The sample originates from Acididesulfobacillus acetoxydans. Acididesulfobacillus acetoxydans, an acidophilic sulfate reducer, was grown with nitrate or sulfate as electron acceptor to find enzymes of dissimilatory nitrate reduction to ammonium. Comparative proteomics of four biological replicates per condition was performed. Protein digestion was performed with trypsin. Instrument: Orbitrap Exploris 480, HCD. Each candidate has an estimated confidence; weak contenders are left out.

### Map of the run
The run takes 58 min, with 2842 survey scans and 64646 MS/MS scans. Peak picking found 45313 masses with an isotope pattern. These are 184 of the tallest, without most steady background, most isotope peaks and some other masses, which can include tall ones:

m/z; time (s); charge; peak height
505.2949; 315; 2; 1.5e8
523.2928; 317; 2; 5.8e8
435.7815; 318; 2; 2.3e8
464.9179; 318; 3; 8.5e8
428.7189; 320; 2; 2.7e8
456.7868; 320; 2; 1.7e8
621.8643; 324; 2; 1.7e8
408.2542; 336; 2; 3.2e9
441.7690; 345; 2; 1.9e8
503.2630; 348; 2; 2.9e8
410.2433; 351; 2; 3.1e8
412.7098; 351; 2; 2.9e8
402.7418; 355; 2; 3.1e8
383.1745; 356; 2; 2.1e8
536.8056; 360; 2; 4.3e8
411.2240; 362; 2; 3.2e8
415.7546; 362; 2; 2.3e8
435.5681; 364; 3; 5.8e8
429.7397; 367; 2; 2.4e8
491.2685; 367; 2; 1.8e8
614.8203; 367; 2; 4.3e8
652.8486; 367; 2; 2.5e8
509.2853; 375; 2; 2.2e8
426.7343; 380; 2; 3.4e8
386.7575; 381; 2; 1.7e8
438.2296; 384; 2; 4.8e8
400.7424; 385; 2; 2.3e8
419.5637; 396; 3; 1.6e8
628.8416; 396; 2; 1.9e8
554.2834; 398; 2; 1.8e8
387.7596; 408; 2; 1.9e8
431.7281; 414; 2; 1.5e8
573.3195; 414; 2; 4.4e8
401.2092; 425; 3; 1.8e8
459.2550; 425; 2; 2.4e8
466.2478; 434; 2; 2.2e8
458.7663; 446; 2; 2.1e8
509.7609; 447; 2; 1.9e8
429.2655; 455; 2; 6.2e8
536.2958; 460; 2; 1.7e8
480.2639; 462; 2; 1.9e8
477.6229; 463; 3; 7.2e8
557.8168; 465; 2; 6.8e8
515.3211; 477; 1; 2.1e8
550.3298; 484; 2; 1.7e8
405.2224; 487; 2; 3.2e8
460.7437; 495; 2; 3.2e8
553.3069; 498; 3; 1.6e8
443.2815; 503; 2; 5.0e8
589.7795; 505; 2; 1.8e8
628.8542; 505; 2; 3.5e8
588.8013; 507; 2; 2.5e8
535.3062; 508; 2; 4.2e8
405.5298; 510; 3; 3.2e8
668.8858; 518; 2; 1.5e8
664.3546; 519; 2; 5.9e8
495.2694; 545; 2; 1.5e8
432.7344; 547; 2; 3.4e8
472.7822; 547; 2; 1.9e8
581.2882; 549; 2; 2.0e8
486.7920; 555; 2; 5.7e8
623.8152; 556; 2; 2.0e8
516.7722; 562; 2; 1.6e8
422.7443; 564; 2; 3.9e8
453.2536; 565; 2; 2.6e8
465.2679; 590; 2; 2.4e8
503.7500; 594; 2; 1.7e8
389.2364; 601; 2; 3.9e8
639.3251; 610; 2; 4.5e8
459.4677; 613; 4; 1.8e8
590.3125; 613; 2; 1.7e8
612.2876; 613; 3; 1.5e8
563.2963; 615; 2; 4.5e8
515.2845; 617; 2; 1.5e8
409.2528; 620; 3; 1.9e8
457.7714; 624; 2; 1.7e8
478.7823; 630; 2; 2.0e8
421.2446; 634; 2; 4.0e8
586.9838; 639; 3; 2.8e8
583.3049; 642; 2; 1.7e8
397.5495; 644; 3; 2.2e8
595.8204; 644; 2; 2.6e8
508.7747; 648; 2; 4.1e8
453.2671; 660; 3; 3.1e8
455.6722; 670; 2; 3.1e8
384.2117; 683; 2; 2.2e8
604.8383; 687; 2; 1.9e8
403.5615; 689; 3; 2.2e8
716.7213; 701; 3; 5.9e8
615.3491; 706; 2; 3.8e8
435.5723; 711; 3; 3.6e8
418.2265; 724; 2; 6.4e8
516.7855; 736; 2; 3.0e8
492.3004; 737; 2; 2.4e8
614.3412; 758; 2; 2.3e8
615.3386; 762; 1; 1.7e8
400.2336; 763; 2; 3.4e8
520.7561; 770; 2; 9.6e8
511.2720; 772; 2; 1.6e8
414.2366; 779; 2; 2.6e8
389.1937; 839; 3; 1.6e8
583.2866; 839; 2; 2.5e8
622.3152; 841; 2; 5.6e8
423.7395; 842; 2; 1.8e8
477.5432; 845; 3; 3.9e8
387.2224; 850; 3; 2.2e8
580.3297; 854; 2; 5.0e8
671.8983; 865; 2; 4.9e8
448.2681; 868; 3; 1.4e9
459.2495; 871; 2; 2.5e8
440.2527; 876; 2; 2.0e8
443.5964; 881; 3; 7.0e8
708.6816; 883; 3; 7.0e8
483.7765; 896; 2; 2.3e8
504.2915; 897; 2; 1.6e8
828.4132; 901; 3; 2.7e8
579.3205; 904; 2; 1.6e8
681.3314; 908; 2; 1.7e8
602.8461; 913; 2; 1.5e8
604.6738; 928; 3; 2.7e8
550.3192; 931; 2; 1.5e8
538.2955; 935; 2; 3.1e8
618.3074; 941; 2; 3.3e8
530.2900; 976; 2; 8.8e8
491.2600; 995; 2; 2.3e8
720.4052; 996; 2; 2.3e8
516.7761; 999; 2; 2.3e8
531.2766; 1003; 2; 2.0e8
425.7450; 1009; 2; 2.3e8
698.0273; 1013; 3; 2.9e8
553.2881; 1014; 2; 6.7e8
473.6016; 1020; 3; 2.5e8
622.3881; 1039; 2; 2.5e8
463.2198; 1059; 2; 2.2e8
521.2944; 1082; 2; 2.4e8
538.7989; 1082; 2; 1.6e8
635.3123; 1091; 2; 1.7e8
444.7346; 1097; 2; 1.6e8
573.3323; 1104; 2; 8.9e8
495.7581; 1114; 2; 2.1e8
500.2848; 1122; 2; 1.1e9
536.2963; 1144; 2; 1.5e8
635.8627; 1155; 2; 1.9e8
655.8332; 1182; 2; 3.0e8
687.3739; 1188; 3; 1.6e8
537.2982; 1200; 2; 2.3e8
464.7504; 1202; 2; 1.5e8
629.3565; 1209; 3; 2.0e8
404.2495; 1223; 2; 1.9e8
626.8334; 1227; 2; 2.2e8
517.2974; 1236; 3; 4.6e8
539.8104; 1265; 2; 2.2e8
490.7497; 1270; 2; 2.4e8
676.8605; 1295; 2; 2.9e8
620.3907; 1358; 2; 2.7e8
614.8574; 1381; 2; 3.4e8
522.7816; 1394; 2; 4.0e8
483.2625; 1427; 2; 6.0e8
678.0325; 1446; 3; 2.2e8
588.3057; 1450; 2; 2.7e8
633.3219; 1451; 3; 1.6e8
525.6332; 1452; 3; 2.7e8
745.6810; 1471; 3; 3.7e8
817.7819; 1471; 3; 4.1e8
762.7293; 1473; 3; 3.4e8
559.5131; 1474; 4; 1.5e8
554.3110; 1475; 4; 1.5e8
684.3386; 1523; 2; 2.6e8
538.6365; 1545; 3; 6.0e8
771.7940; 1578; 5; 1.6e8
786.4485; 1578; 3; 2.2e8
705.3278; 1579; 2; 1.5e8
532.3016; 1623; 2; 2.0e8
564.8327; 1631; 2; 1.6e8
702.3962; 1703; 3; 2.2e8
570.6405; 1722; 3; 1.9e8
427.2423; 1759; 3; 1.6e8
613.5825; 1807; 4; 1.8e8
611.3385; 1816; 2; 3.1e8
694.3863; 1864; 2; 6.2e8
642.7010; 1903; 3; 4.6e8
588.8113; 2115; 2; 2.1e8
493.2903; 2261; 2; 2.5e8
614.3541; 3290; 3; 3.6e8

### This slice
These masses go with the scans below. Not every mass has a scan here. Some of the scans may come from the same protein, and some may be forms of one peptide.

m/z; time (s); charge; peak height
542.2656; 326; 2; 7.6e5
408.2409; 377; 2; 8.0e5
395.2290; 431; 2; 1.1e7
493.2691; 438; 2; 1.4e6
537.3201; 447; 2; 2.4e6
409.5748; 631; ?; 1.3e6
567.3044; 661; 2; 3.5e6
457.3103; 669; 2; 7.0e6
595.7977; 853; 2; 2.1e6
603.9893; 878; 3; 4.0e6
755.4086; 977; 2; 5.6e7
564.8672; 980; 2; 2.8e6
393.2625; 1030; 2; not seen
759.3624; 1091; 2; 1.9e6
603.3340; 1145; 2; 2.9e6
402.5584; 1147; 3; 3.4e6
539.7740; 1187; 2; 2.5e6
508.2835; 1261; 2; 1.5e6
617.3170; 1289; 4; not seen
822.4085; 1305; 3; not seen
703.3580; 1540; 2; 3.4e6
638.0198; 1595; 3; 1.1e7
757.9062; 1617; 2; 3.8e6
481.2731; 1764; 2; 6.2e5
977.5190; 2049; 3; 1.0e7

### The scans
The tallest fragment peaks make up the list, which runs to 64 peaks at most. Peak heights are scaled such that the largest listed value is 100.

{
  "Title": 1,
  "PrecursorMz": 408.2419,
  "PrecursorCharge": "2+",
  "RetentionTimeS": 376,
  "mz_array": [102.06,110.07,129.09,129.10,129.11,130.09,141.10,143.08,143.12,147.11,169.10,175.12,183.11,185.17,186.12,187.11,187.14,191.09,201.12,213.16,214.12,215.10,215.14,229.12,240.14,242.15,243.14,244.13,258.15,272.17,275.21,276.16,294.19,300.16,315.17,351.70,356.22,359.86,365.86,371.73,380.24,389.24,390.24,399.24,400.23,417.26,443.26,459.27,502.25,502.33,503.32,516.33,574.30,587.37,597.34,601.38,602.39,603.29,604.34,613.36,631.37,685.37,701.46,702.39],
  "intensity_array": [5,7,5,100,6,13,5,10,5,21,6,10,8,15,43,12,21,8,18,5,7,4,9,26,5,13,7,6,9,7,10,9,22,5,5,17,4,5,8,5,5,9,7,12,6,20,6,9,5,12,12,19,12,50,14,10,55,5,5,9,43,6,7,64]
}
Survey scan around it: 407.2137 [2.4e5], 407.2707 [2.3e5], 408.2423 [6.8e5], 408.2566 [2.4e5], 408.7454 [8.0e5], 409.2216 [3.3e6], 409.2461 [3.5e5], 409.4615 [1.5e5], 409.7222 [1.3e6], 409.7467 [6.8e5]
Peptide candidates: {"LDAVNRK": 0.98}
From: Uncharacterized protein (DEACI_0150, A0A8S0WKQ0)
Fragment matches: 129.10 [y1-H2O]; 702.39 [y6]; 587.37 [y5]; 229.12 [b2]; 294.19 [y5++]; 147.11 [y1]; 417.26 [y3]; 516.33 [y4]; 201.12 [a2]; 351.70 [y6++]; 130.09 [y1-NH3]; 399.24 [precursor-H2O++]; 400.23 [y3-NH3]; 129.11 [immonium R]; 685.37 [y6-NH3]; 300.16 [b3]

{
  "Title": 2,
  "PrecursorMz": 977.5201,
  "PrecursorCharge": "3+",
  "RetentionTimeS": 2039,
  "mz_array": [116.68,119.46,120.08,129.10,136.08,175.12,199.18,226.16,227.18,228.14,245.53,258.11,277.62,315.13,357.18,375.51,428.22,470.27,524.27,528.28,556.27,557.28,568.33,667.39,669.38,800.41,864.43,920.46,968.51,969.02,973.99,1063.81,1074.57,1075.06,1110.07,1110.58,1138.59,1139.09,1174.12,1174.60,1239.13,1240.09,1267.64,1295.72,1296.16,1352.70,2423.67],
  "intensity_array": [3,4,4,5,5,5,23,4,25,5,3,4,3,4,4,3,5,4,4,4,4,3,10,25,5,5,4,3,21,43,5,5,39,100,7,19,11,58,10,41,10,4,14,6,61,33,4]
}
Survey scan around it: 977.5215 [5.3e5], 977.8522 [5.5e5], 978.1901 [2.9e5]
Peptide candidates: unidentified

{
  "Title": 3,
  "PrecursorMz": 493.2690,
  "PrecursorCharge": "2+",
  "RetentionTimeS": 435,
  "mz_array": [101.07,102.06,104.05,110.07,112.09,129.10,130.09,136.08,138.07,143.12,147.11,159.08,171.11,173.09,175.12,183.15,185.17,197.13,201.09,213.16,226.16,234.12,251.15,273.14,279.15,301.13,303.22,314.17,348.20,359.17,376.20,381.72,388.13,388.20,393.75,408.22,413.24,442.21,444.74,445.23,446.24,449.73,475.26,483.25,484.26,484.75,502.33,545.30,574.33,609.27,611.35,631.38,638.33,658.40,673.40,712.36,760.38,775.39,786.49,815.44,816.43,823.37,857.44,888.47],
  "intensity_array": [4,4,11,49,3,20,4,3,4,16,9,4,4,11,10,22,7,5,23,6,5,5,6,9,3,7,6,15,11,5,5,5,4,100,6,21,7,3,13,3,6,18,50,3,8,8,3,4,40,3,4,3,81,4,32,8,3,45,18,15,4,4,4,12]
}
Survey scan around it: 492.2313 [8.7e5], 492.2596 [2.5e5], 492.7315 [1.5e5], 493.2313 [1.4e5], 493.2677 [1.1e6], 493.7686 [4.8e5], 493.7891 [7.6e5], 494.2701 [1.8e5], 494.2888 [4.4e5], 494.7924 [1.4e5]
Peptide candidates: {"PLHYVNSR": 0.99}
From: Stage III sporulation protein AA (DEACI_2492, A0A8S0X621)
Fragment matches: 388.20 [y6++]; 638.33 [y5]; 475.26 [y4]; 110.07 [immonium H]; 775.39 [y6]; 183.15 [a2]; 444.74 [y7++]; 888.47 [y7]; 348.20 [b3]; 175.12 [y1]; 273.14 [int HY-CO]; 301.13 [int HY]; 251.15 [int LH]; 376.20 [y3]; 359.17 [y3-NH3]; 136.08 [immonium Y]; 112.09 [immonium R-NH3]

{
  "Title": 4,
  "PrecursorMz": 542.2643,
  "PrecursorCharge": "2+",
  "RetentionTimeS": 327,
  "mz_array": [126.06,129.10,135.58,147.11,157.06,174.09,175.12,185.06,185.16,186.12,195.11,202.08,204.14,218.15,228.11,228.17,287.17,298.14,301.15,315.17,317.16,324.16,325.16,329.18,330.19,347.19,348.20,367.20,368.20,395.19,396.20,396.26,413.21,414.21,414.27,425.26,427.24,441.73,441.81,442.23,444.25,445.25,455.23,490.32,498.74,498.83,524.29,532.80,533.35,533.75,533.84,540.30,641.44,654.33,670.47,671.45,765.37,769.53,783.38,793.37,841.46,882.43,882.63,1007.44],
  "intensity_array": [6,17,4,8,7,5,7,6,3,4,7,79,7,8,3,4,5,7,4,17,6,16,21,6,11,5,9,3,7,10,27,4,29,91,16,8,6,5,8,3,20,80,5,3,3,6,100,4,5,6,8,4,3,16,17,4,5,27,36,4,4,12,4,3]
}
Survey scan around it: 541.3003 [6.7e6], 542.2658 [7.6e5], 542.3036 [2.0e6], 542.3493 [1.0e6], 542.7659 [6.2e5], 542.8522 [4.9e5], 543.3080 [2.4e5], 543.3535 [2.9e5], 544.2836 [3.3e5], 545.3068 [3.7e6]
Peptide candidates: {"SNVENDHIR": 0.99}
From: Arsenite methyltransferase (DEACI_1450, A0A8S0W856)
Fragment matches: 202.08 [b2]; 783.38 [y6]; 654.33 [y5]; 882.43 [y7]; 425.26 [y3]; 175.12 [y1]; 185.06 [b2-NH3]; 533.75 [precursor-NH3++]; 765.37 [y6-H2O]; 441.73 [y7++]; 174.09 [a2]; 301.15 [b3]; 540.30 [y4]; 498.74 [y8++]
Likely interfering peptide: SNIVKKPLGK, 2+, precursor 542.35. Ions: 147.11 [y1]; 204.14 [y2]; 315.17 [b3]; 414.27 [y4]; 670.47 [y6]; 769.53 [y7]

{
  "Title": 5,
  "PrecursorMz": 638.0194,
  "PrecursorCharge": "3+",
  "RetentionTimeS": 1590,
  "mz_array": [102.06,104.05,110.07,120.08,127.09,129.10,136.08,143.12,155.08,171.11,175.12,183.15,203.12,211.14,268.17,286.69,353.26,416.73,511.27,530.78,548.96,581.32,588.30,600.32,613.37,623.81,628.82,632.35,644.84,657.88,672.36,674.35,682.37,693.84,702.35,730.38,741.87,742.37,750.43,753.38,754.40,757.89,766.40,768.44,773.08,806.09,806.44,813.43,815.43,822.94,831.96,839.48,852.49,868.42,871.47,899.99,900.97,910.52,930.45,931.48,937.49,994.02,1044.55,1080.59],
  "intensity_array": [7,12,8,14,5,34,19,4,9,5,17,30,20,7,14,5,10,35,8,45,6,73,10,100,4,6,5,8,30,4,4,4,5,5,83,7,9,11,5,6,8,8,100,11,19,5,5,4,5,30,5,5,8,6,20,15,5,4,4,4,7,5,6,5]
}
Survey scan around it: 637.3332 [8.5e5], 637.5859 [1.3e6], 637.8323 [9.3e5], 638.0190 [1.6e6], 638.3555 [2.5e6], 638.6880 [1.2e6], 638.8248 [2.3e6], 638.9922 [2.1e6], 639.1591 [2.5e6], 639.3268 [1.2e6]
Peptide candidates: {"LGPIKDLDLDMERGAIR": 0.99}
From: Sporulation protein, YlmC/YmxH (DEACI_0179, A0A8S0W563)
Fragment matches: 766.40 [y13++]; 600.32 [y16+++]; 702.35 [y12++]; 581.32 [y15+++]; 530.78 [y9++]; 416.73 [y7++]; 644.84 [y11++]; 822.94 [y14++]; 183.15 [int PI-CO]; 871.47 [y15++]; 175.12 [y1]; 899.99 [y16++]; 268.17 [b3]; 104.05 [immonium M]; 588.30 [y10++]; 155.08 [int GP]; 757.89 [y13-NH3++]; 852.49 [b8]; 102.06 [immonium E]; 211.14 [int PI]; 171.11 [b2]; 1080.59 [b10]; 286.69 [y5++]; 815.43 [y7-NH3]; 127.09 [int GP-CO]; 693.84 [y12-NH3++]; 930.45 [y8-NH3]; 143.12 [a2]

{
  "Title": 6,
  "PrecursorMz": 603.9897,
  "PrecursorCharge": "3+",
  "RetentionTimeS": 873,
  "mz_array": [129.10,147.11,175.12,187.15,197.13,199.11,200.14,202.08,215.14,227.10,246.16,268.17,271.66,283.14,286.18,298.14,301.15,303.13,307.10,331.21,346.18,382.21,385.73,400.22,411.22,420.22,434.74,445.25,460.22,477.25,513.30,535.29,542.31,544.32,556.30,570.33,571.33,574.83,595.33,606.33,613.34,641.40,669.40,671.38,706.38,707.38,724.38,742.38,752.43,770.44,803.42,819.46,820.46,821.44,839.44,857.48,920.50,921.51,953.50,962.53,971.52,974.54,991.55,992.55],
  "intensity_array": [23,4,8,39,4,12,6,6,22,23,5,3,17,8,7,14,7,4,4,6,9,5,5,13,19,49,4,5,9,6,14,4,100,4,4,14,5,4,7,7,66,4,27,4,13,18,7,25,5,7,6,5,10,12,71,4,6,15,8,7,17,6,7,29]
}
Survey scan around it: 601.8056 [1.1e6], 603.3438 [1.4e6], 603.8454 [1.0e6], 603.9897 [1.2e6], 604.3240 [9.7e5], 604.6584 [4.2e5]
Peptide candidates: {"DGKVIGVTSNPEAPVNGR": 0.99}
From: NADH-quinone oxidoreductase subunit G 2 (DEACI_0614, A0A8S0VWC8)
Fragment matches: 542.31 [y5]; 839.44 [y8]; 613.34 [y6]; 420.22 [y8++]; 669.40 [b7]; 742.38 [y7]; 227.10 [int PE]; 411.22 [y8-H2O++]; 971.52 [b10]; 271.66 [y5++]; 570.33 [b6]; 298.14 [int PEA]; 513.30 [b5]; 400.22 [b4]; 199.11 [int PE-CO]; 346.18 [y3]; 953.50 [y9]; 283.14 [b3-H2O]; 175.12 [y1]; 301.15 [b3]; 724.38 [y7-H2O]; 770.44 [b8]; 477.25 [y9++]; 202.08 [int SN]; 382.21 [b4-H2O]; 752.43 [b8-H2O]; 819.46 [y16++]; 445.25 [y4]; 385.73 [b8++]; 857.48 [b9]; 197.13 [int PV]; 641.40 [a7]; 303.13 [int TSN]; 268.17 [int APV]

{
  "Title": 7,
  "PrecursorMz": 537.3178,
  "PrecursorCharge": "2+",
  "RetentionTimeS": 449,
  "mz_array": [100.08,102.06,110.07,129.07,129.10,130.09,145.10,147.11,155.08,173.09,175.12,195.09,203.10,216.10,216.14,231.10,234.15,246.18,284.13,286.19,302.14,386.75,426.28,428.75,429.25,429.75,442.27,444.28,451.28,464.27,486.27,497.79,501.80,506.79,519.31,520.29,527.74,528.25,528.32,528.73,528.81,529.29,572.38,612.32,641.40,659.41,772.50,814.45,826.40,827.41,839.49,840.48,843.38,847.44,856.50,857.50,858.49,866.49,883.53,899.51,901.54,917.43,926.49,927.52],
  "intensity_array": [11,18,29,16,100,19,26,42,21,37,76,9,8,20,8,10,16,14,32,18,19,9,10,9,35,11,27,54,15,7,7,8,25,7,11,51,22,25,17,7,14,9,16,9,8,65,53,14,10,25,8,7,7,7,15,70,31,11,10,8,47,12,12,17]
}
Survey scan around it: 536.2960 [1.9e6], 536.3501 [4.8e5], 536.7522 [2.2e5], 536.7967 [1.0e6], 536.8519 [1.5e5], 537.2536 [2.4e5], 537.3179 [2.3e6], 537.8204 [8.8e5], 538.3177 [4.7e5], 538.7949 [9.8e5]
Peptide candidates: {"ATELSKPLSK": 0.99}
From: DUF4391 domain-containing protein (DEACI_1509, A0A8S0XB74)
Fragment matches: 129.10 [y1-H2O]; 659.41 [y6]; 444.28 [y4]; 772.50 [y7]; 901.54 [y8]; 147.11 [y1]; 173.09 [b2]; 284.13 [b3-H2O]; 442.27 [y8-H2O++]; 145.10 [a2]; 501.80 [y9++]; 155.08 [b2-H2O]; 130.09 [y1-NH3]; 302.14 [b3]; 102.06 [immonium E]; 927.52 [b9]; 234.15 [y2]; 572.38 [y5]; 451.28 [y8++]; 528.81 [precursor-NH3++]; 231.10 [int TE]; 883.53 [y8-H2O]; 426.28 [y4-H2O]; 386.75 [y7++]; 216.14 [y2-H2O]; 641.40 [y6-H2O]; 203.10 [int TE-CO]; 840.48 [b8]

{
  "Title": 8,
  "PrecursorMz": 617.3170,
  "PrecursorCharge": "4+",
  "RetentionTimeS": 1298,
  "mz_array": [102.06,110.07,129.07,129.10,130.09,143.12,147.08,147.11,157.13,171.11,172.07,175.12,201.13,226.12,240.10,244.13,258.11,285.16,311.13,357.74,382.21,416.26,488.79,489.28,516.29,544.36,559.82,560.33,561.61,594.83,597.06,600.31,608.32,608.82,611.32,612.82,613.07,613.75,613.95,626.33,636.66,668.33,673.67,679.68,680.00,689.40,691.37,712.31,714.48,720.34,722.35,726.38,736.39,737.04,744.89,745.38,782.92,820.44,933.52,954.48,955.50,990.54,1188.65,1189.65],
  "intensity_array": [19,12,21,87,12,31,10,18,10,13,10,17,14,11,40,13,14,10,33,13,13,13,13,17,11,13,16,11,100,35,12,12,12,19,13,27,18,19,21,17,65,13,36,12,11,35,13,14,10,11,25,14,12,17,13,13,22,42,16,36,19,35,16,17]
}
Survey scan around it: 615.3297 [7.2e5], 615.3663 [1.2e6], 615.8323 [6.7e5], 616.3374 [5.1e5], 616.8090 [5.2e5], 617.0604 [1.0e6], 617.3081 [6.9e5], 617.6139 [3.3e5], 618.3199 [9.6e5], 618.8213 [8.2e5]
Peptide candidates: {"EQAVEPANHHYPDFDGLKQLR at M+2": 0.90}
From: Aminotransferase class I and II (DEACI_1389, A0A8S0WXN3)
Fragment matches: 636.66 [y16+++]; 240.10 [b2-H2O]; 954.48 [y16++]; 594.83 [y10++]; 311.13 [b3-H2O]; 102.06 [a1]; 1189.65 [y10 M+1]; 175.12 [y1]; 1188.65 [y10]; 258.11 [b2]; 416.26 [y3]; 357.74 [y6++]; 744.89 [y12++]; 488.79 [y8++]; 544.36 [y4]; 736.39 [y19+++]; 679.68 [y17+++]; 110.07 [immonium H]; 714.48 [y6]

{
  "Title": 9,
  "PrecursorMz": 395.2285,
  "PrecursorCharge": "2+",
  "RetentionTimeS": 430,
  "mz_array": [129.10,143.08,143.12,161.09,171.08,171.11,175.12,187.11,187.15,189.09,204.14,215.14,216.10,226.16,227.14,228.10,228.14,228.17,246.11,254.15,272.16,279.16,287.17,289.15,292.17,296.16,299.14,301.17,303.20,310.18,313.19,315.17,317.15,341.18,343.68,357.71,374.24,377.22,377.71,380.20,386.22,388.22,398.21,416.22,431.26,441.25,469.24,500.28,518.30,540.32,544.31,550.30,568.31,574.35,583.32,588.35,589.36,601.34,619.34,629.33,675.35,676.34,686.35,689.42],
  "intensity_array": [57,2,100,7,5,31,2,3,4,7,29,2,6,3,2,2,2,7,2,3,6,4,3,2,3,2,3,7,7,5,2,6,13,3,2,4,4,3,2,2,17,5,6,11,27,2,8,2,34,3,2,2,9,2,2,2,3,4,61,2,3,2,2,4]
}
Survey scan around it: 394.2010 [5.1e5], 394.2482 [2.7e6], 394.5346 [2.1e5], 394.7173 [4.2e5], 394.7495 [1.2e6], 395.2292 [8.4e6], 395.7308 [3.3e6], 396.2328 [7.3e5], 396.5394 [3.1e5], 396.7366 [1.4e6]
Peptide candidates: {"GLTSGAVKG": 0.99}
From: Binding-protein-dependent transport system inner membrane component (DEACI_1309, A0A8S0XB19)
Fragment matches: 143.12 [a2]; 619.34 [y7]; 518.30 [y6]; 171.11 [b2]; 204.14 [y2]; 431.26 [y5]; 386.22 [precursor-H2O++]; 317.15 [int TSGA]; 416.22 [b5]; 568.31 [b7-H2O]; 469.24 [b6-H2O]; 301.17 [y7-H2O++]; 228.17 [int VK]; 161.09 [int TS-CO]; 303.20 [y3]; 189.09 [int TS]; 398.21 [b5-H2O]; 272.16 [b3]; 315.17 [int SGAV]; 216.10 [int SGA]; 388.22 [a5]; 310.18 [y7++]; 171.08 [int TS-H2O]; 187.15 [int LT-CO]; 357.71 [b8++]; 374.24 [y4]; 601.34 [y7-H2O]; 187.11 [y2-NH3]; 341.18 [b4-H2O]; 254.15 [b3-H2O]; 246.11 [int TSG]; 228.14 [int GAV]; 500.28 [y6-H2O]; 215.14 [int LT]; 228.10 [int TSG-H2O]

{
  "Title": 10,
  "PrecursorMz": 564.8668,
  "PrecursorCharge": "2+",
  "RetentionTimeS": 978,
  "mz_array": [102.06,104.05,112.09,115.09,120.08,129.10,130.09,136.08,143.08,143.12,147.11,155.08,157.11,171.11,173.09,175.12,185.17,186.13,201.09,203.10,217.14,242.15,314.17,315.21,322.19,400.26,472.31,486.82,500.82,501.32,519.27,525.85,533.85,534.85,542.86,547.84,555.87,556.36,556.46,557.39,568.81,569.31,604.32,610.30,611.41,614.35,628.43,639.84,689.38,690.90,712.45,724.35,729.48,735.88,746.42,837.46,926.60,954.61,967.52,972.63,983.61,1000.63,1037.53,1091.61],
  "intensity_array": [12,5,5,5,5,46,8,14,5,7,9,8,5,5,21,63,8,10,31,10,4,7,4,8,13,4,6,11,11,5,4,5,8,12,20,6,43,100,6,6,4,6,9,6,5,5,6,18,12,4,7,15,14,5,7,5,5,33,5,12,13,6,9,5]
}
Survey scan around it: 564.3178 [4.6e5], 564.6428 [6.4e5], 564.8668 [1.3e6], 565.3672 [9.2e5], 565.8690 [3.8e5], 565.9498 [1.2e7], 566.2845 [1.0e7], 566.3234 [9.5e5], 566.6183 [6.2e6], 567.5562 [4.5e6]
Peptide candidates: {"KGTLTALLRR": 0.99}
From: Phenylalanine--tRNA ligase alpha subunit (pheS, A0A8S0WVZ3)
Fragment matches: 556.36 [precursor-NH3++]; 175.12 [y1]; 555.87 [precursor-H2O++]; 954.61 [b9]; 173.09 [int TA]; 729.48 [y6]; 983.61 [y9-NH3]; 500.82 [y9++]; 186.13 [b2]; 155.08 [int TA-H2O]; 242.15 [b5-H2O++]; 712.45 [y6-NH3]; 1000.63 [y9]; 557.39 [y4]; 472.31 [y8++]; 628.43 [y5]; 611.41 [y5-NH3]; 926.60 [y8-NH3]; 157.11 [y1-H2O]; 112.09 [immonium R-NH3]; 400.26 [b4]

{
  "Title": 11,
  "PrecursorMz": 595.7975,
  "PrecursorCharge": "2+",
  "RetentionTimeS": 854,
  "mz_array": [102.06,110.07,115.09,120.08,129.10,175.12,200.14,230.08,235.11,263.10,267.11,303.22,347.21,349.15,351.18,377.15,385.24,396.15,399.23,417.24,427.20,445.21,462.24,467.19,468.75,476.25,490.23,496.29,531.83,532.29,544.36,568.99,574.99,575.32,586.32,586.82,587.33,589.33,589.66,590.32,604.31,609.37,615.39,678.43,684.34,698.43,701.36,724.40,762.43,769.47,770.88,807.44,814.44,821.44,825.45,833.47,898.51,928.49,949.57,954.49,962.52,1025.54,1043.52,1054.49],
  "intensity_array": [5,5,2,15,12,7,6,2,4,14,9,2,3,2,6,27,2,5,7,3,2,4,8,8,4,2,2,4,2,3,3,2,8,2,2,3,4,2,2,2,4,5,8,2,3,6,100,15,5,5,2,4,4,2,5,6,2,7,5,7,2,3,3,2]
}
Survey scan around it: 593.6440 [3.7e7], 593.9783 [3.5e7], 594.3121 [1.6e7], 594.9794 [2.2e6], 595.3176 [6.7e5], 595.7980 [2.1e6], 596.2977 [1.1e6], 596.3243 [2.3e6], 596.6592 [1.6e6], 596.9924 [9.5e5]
Peptide candidates: {"FDNIPQETAR": 0.99}
From: Aminotransferase class I and II (DEACI_1389, A0A8S0WXN3)
Fragment matches: 701.36 [y6]; 377.15 [b3]; 120.08 [immonium F]; 263.10 [b2]; 462.24 [a4]; 175.12 [y1]; 928.49 [y8]; 351.18 [y6++]; 102.06 [immonium E]; 604.31 [y5]; 814.44 [y7]; 235.11 [a2]; 347.21 [y3]; 684.34 [y6-NH3]; 1043.52 [y9]; 349.15 [a3]; 476.25 [y4]; 230.08 [int DN]; 490.23 [b4]
Likely interfering peptide: RIEPLDTEAM(+15.99)AQIRK, 3+, precursor 596.32. Ions: 303.22 [y2]; 399.23 [b3]; 496.29 [b4]; 544.36 [y4]; 609.37 [b5]; 615.39 [y5]; 724.40 [b6]; 762.43 [y6]; 825.45 [b7]; 833.47 [y7]; 954.49 [b8]; 962.52 [y8]; 1025.54 [b9]

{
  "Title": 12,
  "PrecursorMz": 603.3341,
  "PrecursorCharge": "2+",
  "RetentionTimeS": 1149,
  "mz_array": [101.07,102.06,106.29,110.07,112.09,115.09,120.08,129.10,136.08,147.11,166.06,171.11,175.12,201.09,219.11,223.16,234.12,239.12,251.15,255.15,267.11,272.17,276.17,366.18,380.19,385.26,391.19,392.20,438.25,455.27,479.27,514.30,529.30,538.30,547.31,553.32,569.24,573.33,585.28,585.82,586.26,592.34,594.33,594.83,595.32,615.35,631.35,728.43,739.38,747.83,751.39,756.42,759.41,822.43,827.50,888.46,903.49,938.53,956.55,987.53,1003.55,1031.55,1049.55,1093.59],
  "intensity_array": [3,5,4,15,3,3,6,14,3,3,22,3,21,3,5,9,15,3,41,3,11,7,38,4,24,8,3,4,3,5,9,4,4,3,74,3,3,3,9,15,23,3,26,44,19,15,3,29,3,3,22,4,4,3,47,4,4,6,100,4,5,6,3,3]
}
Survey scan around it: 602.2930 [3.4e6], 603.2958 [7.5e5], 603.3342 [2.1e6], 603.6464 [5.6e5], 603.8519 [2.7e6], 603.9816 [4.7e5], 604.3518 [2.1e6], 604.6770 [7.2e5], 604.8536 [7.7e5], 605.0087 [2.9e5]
Peptide candidates: {"QGLRPGFFQR": 0.90}
From: Aminotransferase class I and II (DEACI_1389, A0A8S0WXN3)
Fragment matches: 594.83 [precursor-NH3++]; 594.33 [precursor-H2O++]; 751.39 [y6]; 175.12 [y1]; 120.08 [immonium F]; 1031.55 [b9]; 455.27 [b4]; 1003.55 [y8-NH3]; 903.49 [b8]; 756.42 [b7]; 112.09 [immonium R-NH3]; 438.25 [b4-NH3]; 101.07 [a1]
Likely interfering peptide: IHEVLTEIPR, 2+, precursor 603.85. Ions: 251.15 [b2]; 272.17 [y2]; 380.19 [b3]; 385.26 [y3]; 479.27 [b4]; 514.30 [y4]; 615.35 [y5]; 728.43 [y6]; 827.50 [y7]; 956.55 [y8]

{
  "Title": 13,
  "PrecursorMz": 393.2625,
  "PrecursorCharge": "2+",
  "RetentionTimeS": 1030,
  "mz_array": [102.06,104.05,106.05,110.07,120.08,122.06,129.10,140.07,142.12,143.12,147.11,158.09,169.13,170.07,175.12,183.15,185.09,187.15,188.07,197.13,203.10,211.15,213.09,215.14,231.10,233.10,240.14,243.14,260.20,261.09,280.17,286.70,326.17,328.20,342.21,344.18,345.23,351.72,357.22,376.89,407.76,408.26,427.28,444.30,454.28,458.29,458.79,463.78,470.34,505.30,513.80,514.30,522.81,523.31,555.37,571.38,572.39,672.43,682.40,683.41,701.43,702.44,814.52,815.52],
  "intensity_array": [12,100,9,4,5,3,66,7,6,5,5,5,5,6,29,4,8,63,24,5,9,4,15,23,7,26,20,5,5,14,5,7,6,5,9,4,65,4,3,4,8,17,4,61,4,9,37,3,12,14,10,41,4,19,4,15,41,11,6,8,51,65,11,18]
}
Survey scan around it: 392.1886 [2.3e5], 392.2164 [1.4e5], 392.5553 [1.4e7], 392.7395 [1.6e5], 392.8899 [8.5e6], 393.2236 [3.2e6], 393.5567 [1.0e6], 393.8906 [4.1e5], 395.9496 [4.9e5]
Peptide candidates: {"LTTPLIK": 0.90}
From: NADH-quinone oxidoreductase subunit G 2 (DEACI_0614, A0A8S0VWC8)
Fragment matches: 129.10 [y1-H2O]; 187.15 [a2]; 215.14 [b2]; 571.38 [y5]; 470.34 [y4]; 672.43 [y6]; 260.20 [y2]; 147.11 [y1]; 197.13 [b2-H2O]

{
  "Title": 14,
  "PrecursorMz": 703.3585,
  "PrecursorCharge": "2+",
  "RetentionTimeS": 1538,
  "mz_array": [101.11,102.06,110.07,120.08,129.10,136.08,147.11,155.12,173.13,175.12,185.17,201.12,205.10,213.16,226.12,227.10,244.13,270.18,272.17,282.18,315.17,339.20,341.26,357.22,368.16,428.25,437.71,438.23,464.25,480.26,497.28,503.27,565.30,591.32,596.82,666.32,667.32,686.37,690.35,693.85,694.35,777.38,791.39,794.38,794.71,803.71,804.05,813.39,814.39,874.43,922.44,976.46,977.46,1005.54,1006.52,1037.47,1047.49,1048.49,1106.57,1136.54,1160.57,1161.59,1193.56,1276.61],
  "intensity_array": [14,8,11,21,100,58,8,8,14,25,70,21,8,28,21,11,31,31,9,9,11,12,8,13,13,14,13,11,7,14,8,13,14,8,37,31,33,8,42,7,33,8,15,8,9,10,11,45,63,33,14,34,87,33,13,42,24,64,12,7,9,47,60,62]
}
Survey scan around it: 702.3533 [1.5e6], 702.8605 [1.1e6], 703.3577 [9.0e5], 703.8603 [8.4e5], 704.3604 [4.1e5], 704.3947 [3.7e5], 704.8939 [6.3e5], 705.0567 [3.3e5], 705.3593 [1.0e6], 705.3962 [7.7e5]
Peptide candidates: {"VIGVDMTPEMVSK": 0.99}
From: Arsenite methyltransferase (DEACI_1450, A0A8S0W856)
Fragment matches: 129.10 [y1-H2O]; 185.17 [a2]; 1193.56 [y11]; 690.35 [y6]; 1037.47 [y9]; 694.35 [precursor-H2O++]; 270.18 [b3]; 213.16 [b2]; 922.44 [y8]; 101.11 [immonium K]; 147.11 [y1]; 102.06 [immonium E]; 1136.54 [y10]; 464.25 [y4]
Likely interfering peptide: KDLAYFGEFGTR, 2+, precursor 702.35. Ions: 175.12 [y1]; 244.13 [b2]; 357.22 [b3]; 428.25 [b4]; 480.26 [y4]; 591.32 [b5]; 666.32 [y6]; 813.39 [y7]; 976.46 [y8]; 1047.49 [y9]

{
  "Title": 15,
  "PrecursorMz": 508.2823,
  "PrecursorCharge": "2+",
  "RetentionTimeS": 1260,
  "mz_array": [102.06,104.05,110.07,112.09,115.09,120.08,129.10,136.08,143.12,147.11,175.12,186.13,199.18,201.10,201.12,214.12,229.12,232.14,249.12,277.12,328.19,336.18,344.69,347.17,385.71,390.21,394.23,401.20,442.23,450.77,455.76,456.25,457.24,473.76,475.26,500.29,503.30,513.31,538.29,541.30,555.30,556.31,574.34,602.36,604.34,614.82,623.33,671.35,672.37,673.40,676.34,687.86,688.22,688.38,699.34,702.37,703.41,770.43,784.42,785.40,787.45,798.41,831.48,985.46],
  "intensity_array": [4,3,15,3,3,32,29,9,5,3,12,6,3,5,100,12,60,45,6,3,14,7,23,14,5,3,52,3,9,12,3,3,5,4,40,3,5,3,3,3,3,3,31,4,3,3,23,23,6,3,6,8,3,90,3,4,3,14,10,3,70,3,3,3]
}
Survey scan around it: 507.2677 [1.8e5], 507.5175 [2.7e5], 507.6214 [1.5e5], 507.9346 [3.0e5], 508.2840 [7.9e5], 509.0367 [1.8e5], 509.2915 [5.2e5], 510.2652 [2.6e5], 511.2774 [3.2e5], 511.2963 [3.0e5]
Peptide candidates: {"DIVNVKDGR": 0.99}
From: Sporulation protein, YlmC/YmxH (DEACI_0179, A0A8S0W563)
Fragment matches: 201.12 [a2]; 688.38 [y6]; 787.45 [y7]; 229.12 [b2]; 394.23 [y7++]; 232.14 [y2]; 475.26 [y4]; 574.34 [y5]; 671.35 [y6-NH3]; 344.69 [y6++]; 328.19 [b3]; 770.43 [y7-NH3]; 347.17 [y3]; 175.12 [y1]; 214.12 [int VN]; 450.77 [y8++]; 784.42 [b7]; 442.23 [b4]; 336.18 [y6-NH3++]; 186.13 [int VN-CO]; 385.71 [y7-NH3++]; 457.24 [int NVKD]; 112.09 [immonium R-NH3]; 541.30 [b5]; 513.31 [a5]

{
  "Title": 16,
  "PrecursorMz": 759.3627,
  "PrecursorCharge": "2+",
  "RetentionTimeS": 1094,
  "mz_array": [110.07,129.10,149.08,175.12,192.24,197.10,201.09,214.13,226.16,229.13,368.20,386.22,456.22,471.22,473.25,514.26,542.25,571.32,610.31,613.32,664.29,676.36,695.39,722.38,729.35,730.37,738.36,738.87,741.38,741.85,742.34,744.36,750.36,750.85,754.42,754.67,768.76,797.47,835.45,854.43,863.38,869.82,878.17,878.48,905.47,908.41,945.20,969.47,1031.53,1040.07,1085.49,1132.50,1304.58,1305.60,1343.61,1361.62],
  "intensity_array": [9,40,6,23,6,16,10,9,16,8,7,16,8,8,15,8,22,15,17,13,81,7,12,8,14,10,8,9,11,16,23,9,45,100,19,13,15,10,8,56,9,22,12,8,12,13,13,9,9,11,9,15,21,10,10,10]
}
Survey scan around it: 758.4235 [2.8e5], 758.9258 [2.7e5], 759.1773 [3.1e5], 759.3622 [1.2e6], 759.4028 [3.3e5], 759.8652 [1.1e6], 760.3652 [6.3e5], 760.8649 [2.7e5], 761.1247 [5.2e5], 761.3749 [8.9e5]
Peptide candidates: {"GRFGMDMIHSPNR": 0.99}
From: NADH-quinone oxidoreductase subunit G 2 (DEACI_0614, A0A8S0VWC8)
Fragment matches: 750.85 [precursor-NH3++]; 664.29 [b6]; 854.43 [y7]; 750.36 [precursor-H2O++]; 175.12 [y1]; 1304.58 [y11]; 610.31 [y5]; 386.22 [y3]; 197.10 [b2-NH3]; 1132.50 [b10]; 473.25 [y4]; 908.41 [b8]; 1343.61 [b12]; 110.07 [immonium H]; 969.47 [y8]; 214.13 [b2]; 456.22 [y4-NH3]

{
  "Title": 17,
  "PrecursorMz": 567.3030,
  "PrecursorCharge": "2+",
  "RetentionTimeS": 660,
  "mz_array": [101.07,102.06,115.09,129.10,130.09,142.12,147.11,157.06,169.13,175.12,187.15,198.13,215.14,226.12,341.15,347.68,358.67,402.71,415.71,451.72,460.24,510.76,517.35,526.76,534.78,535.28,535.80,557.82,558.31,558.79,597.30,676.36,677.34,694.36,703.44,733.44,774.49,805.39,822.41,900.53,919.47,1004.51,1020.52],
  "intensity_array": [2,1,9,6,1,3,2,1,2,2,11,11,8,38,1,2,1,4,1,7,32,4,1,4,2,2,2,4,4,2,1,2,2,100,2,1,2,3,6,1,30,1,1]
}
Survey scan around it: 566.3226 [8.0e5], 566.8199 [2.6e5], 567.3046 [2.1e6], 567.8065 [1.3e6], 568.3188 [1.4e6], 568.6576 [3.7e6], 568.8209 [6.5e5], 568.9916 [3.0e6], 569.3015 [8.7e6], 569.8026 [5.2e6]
Peptide candidates: {"ITPQPSRYTA": 0.99}
From: Aminotransferase class I and II (DEACI_1389, A0A8S0WXN3)
Fragment matches: 694.36 [y6]; 226.12 [int PQ]; 460.24 [y8++]; 919.47 [y8]; 198.13 [int PQ-CO]; 187.15 [a2]; 215.14 [b2]; 451.72 [y8-NH3++]; 822.41 [y7]; 402.71 [y7-H2O++]; 510.76 [y9++]; 805.39 [y7-NH3]; 101.07 [immonium Q]; 347.68 [y6++]; 558.79 [precursor-NH3++]; 597.30 [y5]; 1020.52 [y9]

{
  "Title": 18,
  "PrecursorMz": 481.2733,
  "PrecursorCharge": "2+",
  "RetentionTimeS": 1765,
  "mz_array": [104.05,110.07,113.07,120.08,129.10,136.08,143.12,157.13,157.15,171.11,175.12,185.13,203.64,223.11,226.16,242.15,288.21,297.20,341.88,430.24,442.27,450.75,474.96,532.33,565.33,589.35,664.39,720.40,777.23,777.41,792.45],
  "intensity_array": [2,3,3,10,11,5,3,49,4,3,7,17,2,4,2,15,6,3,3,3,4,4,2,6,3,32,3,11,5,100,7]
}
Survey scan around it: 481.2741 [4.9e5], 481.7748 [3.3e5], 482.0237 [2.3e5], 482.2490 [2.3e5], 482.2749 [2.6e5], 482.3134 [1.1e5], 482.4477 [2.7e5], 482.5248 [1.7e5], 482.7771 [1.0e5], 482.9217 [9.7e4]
Peptide candidates: {"ALGMGMLIR": 0.99}
From: Stage III sporulation protein AA (DEACI_2492, A0A8S0X621)
Fragment matches: 777.41 [y7]; 157.13 [a2]; 589.35 [y5]; 185.13 [b2]; 242.15 [b3]; 720.40 [y6]; 175.12 [y1]; 288.21 [y2]; 532.33 [y4]; 171.11 [int LG]; 143.12 [int LG-CO]; 104.05 [immonium M]

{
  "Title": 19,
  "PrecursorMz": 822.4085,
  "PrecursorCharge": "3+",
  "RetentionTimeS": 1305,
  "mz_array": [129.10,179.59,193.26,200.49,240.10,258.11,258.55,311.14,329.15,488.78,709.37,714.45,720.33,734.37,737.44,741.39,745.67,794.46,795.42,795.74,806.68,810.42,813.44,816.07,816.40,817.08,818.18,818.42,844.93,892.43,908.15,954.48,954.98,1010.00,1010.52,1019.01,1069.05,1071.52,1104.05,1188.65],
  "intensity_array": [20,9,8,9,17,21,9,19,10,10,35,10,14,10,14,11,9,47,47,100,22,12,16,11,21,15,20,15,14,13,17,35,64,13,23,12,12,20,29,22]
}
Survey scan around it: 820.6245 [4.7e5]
Peptide candidates: {"EQAVEPANHHYPDFDGLKQLR at M+1": 0.90}
From: Aminotransferase class I and II (DEACI_1389, A0A8S0WXN3)
Fragment matches: 954.98 [y16++ M+1]; 954.48 [y16++]; 1104.05 [y19++]; 1188.65 [y10]; 258.11 [b2]; 816.40 [precursor-NH3+++]; 311.14 [b3-H2O]; 240.10 [b2-H2O]; 720.33 [int PANHHY]; 1010.00 [y17-H2O++]; 1019.01 [y17++]; 816.07 [precursor-H2O+++]; 329.15 [b3]; 488.78 [y8++]; 714.45 [y6]

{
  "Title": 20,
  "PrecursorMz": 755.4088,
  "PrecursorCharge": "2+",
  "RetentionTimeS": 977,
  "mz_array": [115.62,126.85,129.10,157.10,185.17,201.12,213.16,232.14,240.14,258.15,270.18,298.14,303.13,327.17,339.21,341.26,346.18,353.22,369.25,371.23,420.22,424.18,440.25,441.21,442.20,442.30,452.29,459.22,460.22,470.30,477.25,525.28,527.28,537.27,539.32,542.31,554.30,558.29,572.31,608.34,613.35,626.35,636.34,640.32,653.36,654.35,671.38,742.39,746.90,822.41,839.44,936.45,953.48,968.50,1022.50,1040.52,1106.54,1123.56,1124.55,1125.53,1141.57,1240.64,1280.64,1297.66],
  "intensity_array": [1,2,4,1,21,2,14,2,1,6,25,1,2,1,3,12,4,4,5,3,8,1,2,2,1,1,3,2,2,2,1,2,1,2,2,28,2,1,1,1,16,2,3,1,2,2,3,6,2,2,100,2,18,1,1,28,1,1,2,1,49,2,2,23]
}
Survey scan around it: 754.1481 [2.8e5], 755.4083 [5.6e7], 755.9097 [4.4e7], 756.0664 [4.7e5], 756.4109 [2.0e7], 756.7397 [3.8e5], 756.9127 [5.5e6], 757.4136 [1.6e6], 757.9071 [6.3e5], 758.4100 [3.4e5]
Relative to scan 6, this peptide measures about 300.14 Da lighter. The peaks in common include scan 6's y3, y5, y6, y7, y8, y8++, y9 and y9++. Shifted by that mass: scan 6's b5 to 213.16 (b2 here), b6 to 270.18 (b3 here), b7 to 369.25 (b4 here), b8 to 470.30 (b5 here), b10 to 671.38 (b7 here).
Peptide candidates: {"VIGVTSNPEAPVNGR": 0.99}
From: NADH-quinone oxidoreductase subunit G 2 (DEACI_0614, A0A8S0VWC8)
Fragment matches: 839.44 [y8]; 1141.57 [y11]; 542.31 [y5]; 1040.52 [y10]; 270.18 [b3]; 1297.66 [y13]; 185.17 [a2]; 953.48 [y9]; 613.35 [y6]; 213.16 [b2]; 341.26 [a4]; 420.22 [y8++]; 258.15 [int GVT]; 742.39 [y7]; 369.25 [b4]; 129.10 [int GV-CO]; 346.18 [y3]; 371.23 [int IGVT]; 671.38 [b7]; 452.29 [b5-H2O]; 822.41 [y8-NH3]; 1240.64 [y12]; 1124.55 [y11-NH3]; 232.14 [y2]; 653.36 [b7-H2O]; 525.28 [y5-NH3]; 303.13 [int TSN]; 470.30 [b5]; 654.35 [b7-NH3]; 539.32 [b6-H2O]; 201.12 [int VT]; 746.90 [precursor-NH3++]; 936.45 [y9-NH3]; 1123.56 [y11-H2O]; 968.50 [b10]; 477.25 [y9++]; 157.10 [int GV]; 240.14 [int GVT-H2O]; 1022.50 [y10-H2O]; 298.14 [int PEA]; 640.32 [y13-H2O++]

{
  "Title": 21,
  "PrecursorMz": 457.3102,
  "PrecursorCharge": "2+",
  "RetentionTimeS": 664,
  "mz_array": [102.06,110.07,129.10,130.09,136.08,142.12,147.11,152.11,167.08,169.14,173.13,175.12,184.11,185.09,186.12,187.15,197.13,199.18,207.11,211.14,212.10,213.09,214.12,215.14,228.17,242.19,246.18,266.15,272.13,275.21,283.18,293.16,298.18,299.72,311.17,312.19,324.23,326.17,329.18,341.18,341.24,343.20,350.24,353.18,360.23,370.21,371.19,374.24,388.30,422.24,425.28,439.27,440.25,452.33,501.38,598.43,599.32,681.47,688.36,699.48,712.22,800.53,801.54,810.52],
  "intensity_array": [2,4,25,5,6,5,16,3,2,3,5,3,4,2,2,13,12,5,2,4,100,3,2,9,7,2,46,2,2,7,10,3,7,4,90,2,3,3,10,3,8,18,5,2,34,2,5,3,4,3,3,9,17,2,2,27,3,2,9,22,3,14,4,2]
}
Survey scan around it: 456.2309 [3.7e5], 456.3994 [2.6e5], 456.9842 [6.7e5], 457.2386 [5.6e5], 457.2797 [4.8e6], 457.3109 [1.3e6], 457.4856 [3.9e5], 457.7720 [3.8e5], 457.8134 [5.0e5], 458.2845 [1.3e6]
Against scan 13, the neutral mass is about 128.10 Da heavier. Shared peaks include scan 13's b2 and y1. Moved by the same mass: scan 13's y2 to 388.30 (y3 here), y4 to 598.43 (y5 here), y5 to 699.48 (y6 here), y6 to 800.53 (y7 here).
Peptide candidates: {"LTTPLIKK": 0.99}
From: NADH-quinone oxidoreductase subunit G 2 (DEACI_0614, A0A8S0VWC8)
Fragment matches: 598.43 [y5]; 129.10 [y1-H2O]; 699.48 [y6]; 147.11 [y1]; 800.53 [y7]; 187.15 [a2]; 197.13 [b2-H2O]; 215.14 [b2]; 341.24 [y6-H2O++]; 298.18 [b3-H2O]; 275.21 [y2]; 350.24 [y6++]; 130.09 [y1-NH3]; 299.72 [y5++]; 388.30 [y3]; 324.23 [int PLI]; 425.28 [int TPLI]; 312.19 [int TPL]; 681.47 [y6-H2O]; 452.33 [int PLIK]; 501.38 [y4]

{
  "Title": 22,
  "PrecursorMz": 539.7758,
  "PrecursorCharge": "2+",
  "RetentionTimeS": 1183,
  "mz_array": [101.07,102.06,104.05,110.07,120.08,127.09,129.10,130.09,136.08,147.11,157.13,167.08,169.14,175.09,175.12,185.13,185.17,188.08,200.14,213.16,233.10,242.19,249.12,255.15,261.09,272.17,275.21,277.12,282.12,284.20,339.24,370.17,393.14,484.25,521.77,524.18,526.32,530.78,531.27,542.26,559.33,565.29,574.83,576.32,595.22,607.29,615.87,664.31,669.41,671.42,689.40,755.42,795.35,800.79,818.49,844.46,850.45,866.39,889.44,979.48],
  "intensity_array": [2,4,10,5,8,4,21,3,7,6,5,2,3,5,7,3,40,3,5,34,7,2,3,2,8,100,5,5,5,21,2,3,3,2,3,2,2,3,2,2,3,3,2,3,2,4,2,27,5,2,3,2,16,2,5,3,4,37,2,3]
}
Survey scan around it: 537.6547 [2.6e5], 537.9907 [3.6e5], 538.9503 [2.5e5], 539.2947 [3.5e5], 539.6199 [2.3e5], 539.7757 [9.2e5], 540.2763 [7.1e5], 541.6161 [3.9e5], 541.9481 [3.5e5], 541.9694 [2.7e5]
Peptide candidates: {"VLAMGGYDPR": 0.99}
From: Phenylalanine--tRNA ligase alpha subunit (pheS, A0A8S0WVZ3)
Fragment matches: 272.17 [y2]; 185.17 [a2]; 866.39 [y8]; 213.16 [b2]; 664.31 [y6]; 284.20 [b3]; 795.35 [y7]; 104.05 [immonium M]; 136.08 [immonium Y]; 175.12 [y1]; 607.29 [y5]; 979.48 [y9]; 393.14 [int GGYD]; 370.17 [y3-NH3]; 255.15 [y2-NH3]; 531.27 [precursor-NH3++]

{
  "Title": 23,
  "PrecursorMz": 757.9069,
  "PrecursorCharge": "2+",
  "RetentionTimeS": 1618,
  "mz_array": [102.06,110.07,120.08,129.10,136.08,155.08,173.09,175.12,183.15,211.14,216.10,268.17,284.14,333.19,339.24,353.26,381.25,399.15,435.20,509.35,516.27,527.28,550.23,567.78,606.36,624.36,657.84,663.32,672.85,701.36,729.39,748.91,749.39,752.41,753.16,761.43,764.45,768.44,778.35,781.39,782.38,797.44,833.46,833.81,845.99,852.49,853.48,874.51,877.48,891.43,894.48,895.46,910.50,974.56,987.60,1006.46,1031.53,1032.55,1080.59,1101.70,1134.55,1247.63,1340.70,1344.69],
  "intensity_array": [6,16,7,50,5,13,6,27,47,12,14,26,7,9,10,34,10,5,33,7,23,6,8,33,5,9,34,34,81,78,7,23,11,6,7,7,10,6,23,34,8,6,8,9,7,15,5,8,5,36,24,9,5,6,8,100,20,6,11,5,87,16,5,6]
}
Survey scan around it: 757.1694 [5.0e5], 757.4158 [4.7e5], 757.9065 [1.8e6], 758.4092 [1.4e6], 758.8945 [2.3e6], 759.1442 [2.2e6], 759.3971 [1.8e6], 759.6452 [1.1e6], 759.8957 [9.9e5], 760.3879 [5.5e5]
Compared with scan 5, the neutral mass is about 397.24 Da lighter. The peaks in common include scan 5's b3, b8, b10 and y1. Moved by the same mass, divided by the ion's charge: that scan's y13++ to 567.78 (y9++ here), y15++ to 672.85 (y11++ here), y16++ to 701.36 (y12++ here).
Peptide candidates: {"LGPIKDLDLDMER": 0.99}
From: Sporulation protein, YlmC/YmxH (DEACI_0179, A0A8S0W563)
Fragment matches: 1006.46 [y8]; 1134.55 [y9]; 672.85 [y11++]; 701.36 [y12++]; 183.15 [int PI-CO]; 891.43 [y7]; 353.26 [a4]; 663.32 [y5]; 567.78 [y9++]; 435.20 [y3]; 175.12 [y1]; 268.17 [b3]; 778.35 [y6]; 1247.63 [y10]; 852.49 [b8]; 155.08 [int GP]; 211.14 [int PI]; 749.39 [precursor-NH3++]; 1080.59 [b10]; 339.24 [int PIK]; 381.25 [b4]; 550.23 [y4]; 509.35 [b5]; 102.06 [immonium E]; 1344.69 [y11]; 606.36 [b6-H2O]; 1340.70 [b12]

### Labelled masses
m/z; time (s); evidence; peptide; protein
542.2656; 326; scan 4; SNVENDHIR; Arsenite methyltransferase (A0A8S0W856)
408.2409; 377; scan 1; LDAVNRK; Uncharacterized protein (A0A8S0WKQ0)
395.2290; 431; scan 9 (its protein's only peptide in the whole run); GLTSGAVKG; Binding-protein-dependent transport system inner membrane component (A0A8S0XB19) (rests on one peptide)
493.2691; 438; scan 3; PLHYVNSR; Stage III sporulation protein AA (A0A8S0X621)
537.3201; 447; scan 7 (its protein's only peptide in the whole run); ATELSKPLSK; DUF4391 domain-containing protein (A0A8S0XB74) (rests on one peptide)
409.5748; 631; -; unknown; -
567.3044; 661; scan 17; ITPQPSRYTA; Aminotransferase class I and II (A0A8S0WXN3)
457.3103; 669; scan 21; LTTPLIKK; NADH-quinone oxidoreductase subunit G 2 (A0A8S0VWC8)
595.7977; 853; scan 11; FDNIPQETAR; Aminotransferase class I and II (A0A8S0WXN3)
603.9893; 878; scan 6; DGKVIGVTSNPEAPVNGR; NADH-quinone oxidoreductase subunit G 2 (A0A8S0VWC8)
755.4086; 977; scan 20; VIGVTSNPEAPVNGR; NADH-quinone oxidoreductase subunit G 2 (A0A8S0VWC8)
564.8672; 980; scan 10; KGTLTALLRR; pheS
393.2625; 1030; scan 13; LTTPLIK; NADH-quinone oxidoreductase subunit G 2 (A0A8S0VWC8)
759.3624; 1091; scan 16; GRFGMDMIHSPNR; NADH-quinone oxidoreductase subunit G 2 (A0A8S0VWC8)
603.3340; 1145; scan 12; QGLRPGFFQR; Aminotransferase class I and II (A0A8S0WXN3)
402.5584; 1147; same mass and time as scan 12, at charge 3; QGLRPGFFQR; Aminotransferase class I and II (A0A8S0WXN3)
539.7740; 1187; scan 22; VLAMGGYDPR; pheS
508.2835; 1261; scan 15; DIVNVKDGR; Sporulation protein, YlmC/YmxH (A0A8S0W563)
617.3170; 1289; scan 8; EQAVEPANHHYPDFDGLKQLR at M+2; Aminotransferase class I and II (A0A8S0WXN3)
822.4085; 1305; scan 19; EQAVEPANHHYPDFDGLKQLR at M+1; Aminotransferase class I and II (A0A8S0WXN3)
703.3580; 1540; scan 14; VIGVDMTPEMVSK; Arsenite methyltransferase (A0A8S0W856)
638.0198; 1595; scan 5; LGPIKDLDLDMERGAIR; Sporulation protein, YlmC/YmxH (A0A8S0W563)
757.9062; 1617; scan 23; LGPIKDLDLDMER; Sporulation protein, YlmC/YmxH (A0A8S0W563)
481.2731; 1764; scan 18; ALGMGMLIR; Stage III sporulation protein AA (A0A8S0X621)
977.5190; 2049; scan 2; unknown; -

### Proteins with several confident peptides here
- Scans 3 and 18: 2 peptides of Stage III sporulation protein AA (DEACI_2492, A0A8S0X621). These scans cover residues 2-9 and 248-256 of its 352 residues.
- Scans 4 and 14: 2 peptides of Arsenite methyltransferase (DEACI_1450, A0A8S0W856). These scans cover residues 2-10 and 110-122 of its 268 residues.
- Scans 5, 15 and 23: 3 peptides of Sporulation protein, YlmC/YmxH (DEACI_0179, A0A8S0W563). These scans cover residues 10-18 and 20-36 of its 91 residues.
- Scans 6, 13, 16, 20 and 21: 5 peptides of NADH-quinone oxidoreductase subunit G 2 (DEACI_0614, A0A8S0VWC8). These scans cover residues 243-260 and 266-286 of its 353 residues.
- Scans 8, 11, 12, 17 and 19: 4 peptides of Aminotransferase class I and II (DEACI_1389, A0A8S0WXN3). These scans cover residues 54-74, 154-163, 284-293 and 391-400 of its 400 residues.
- Scans 10 and 22: 2 peptides of Phenylalanine--tRNA ligase alpha subunit (pheS, A0A8S0WVZ3). These scans cover residues 39-48 and 296-305 of its 343 residues.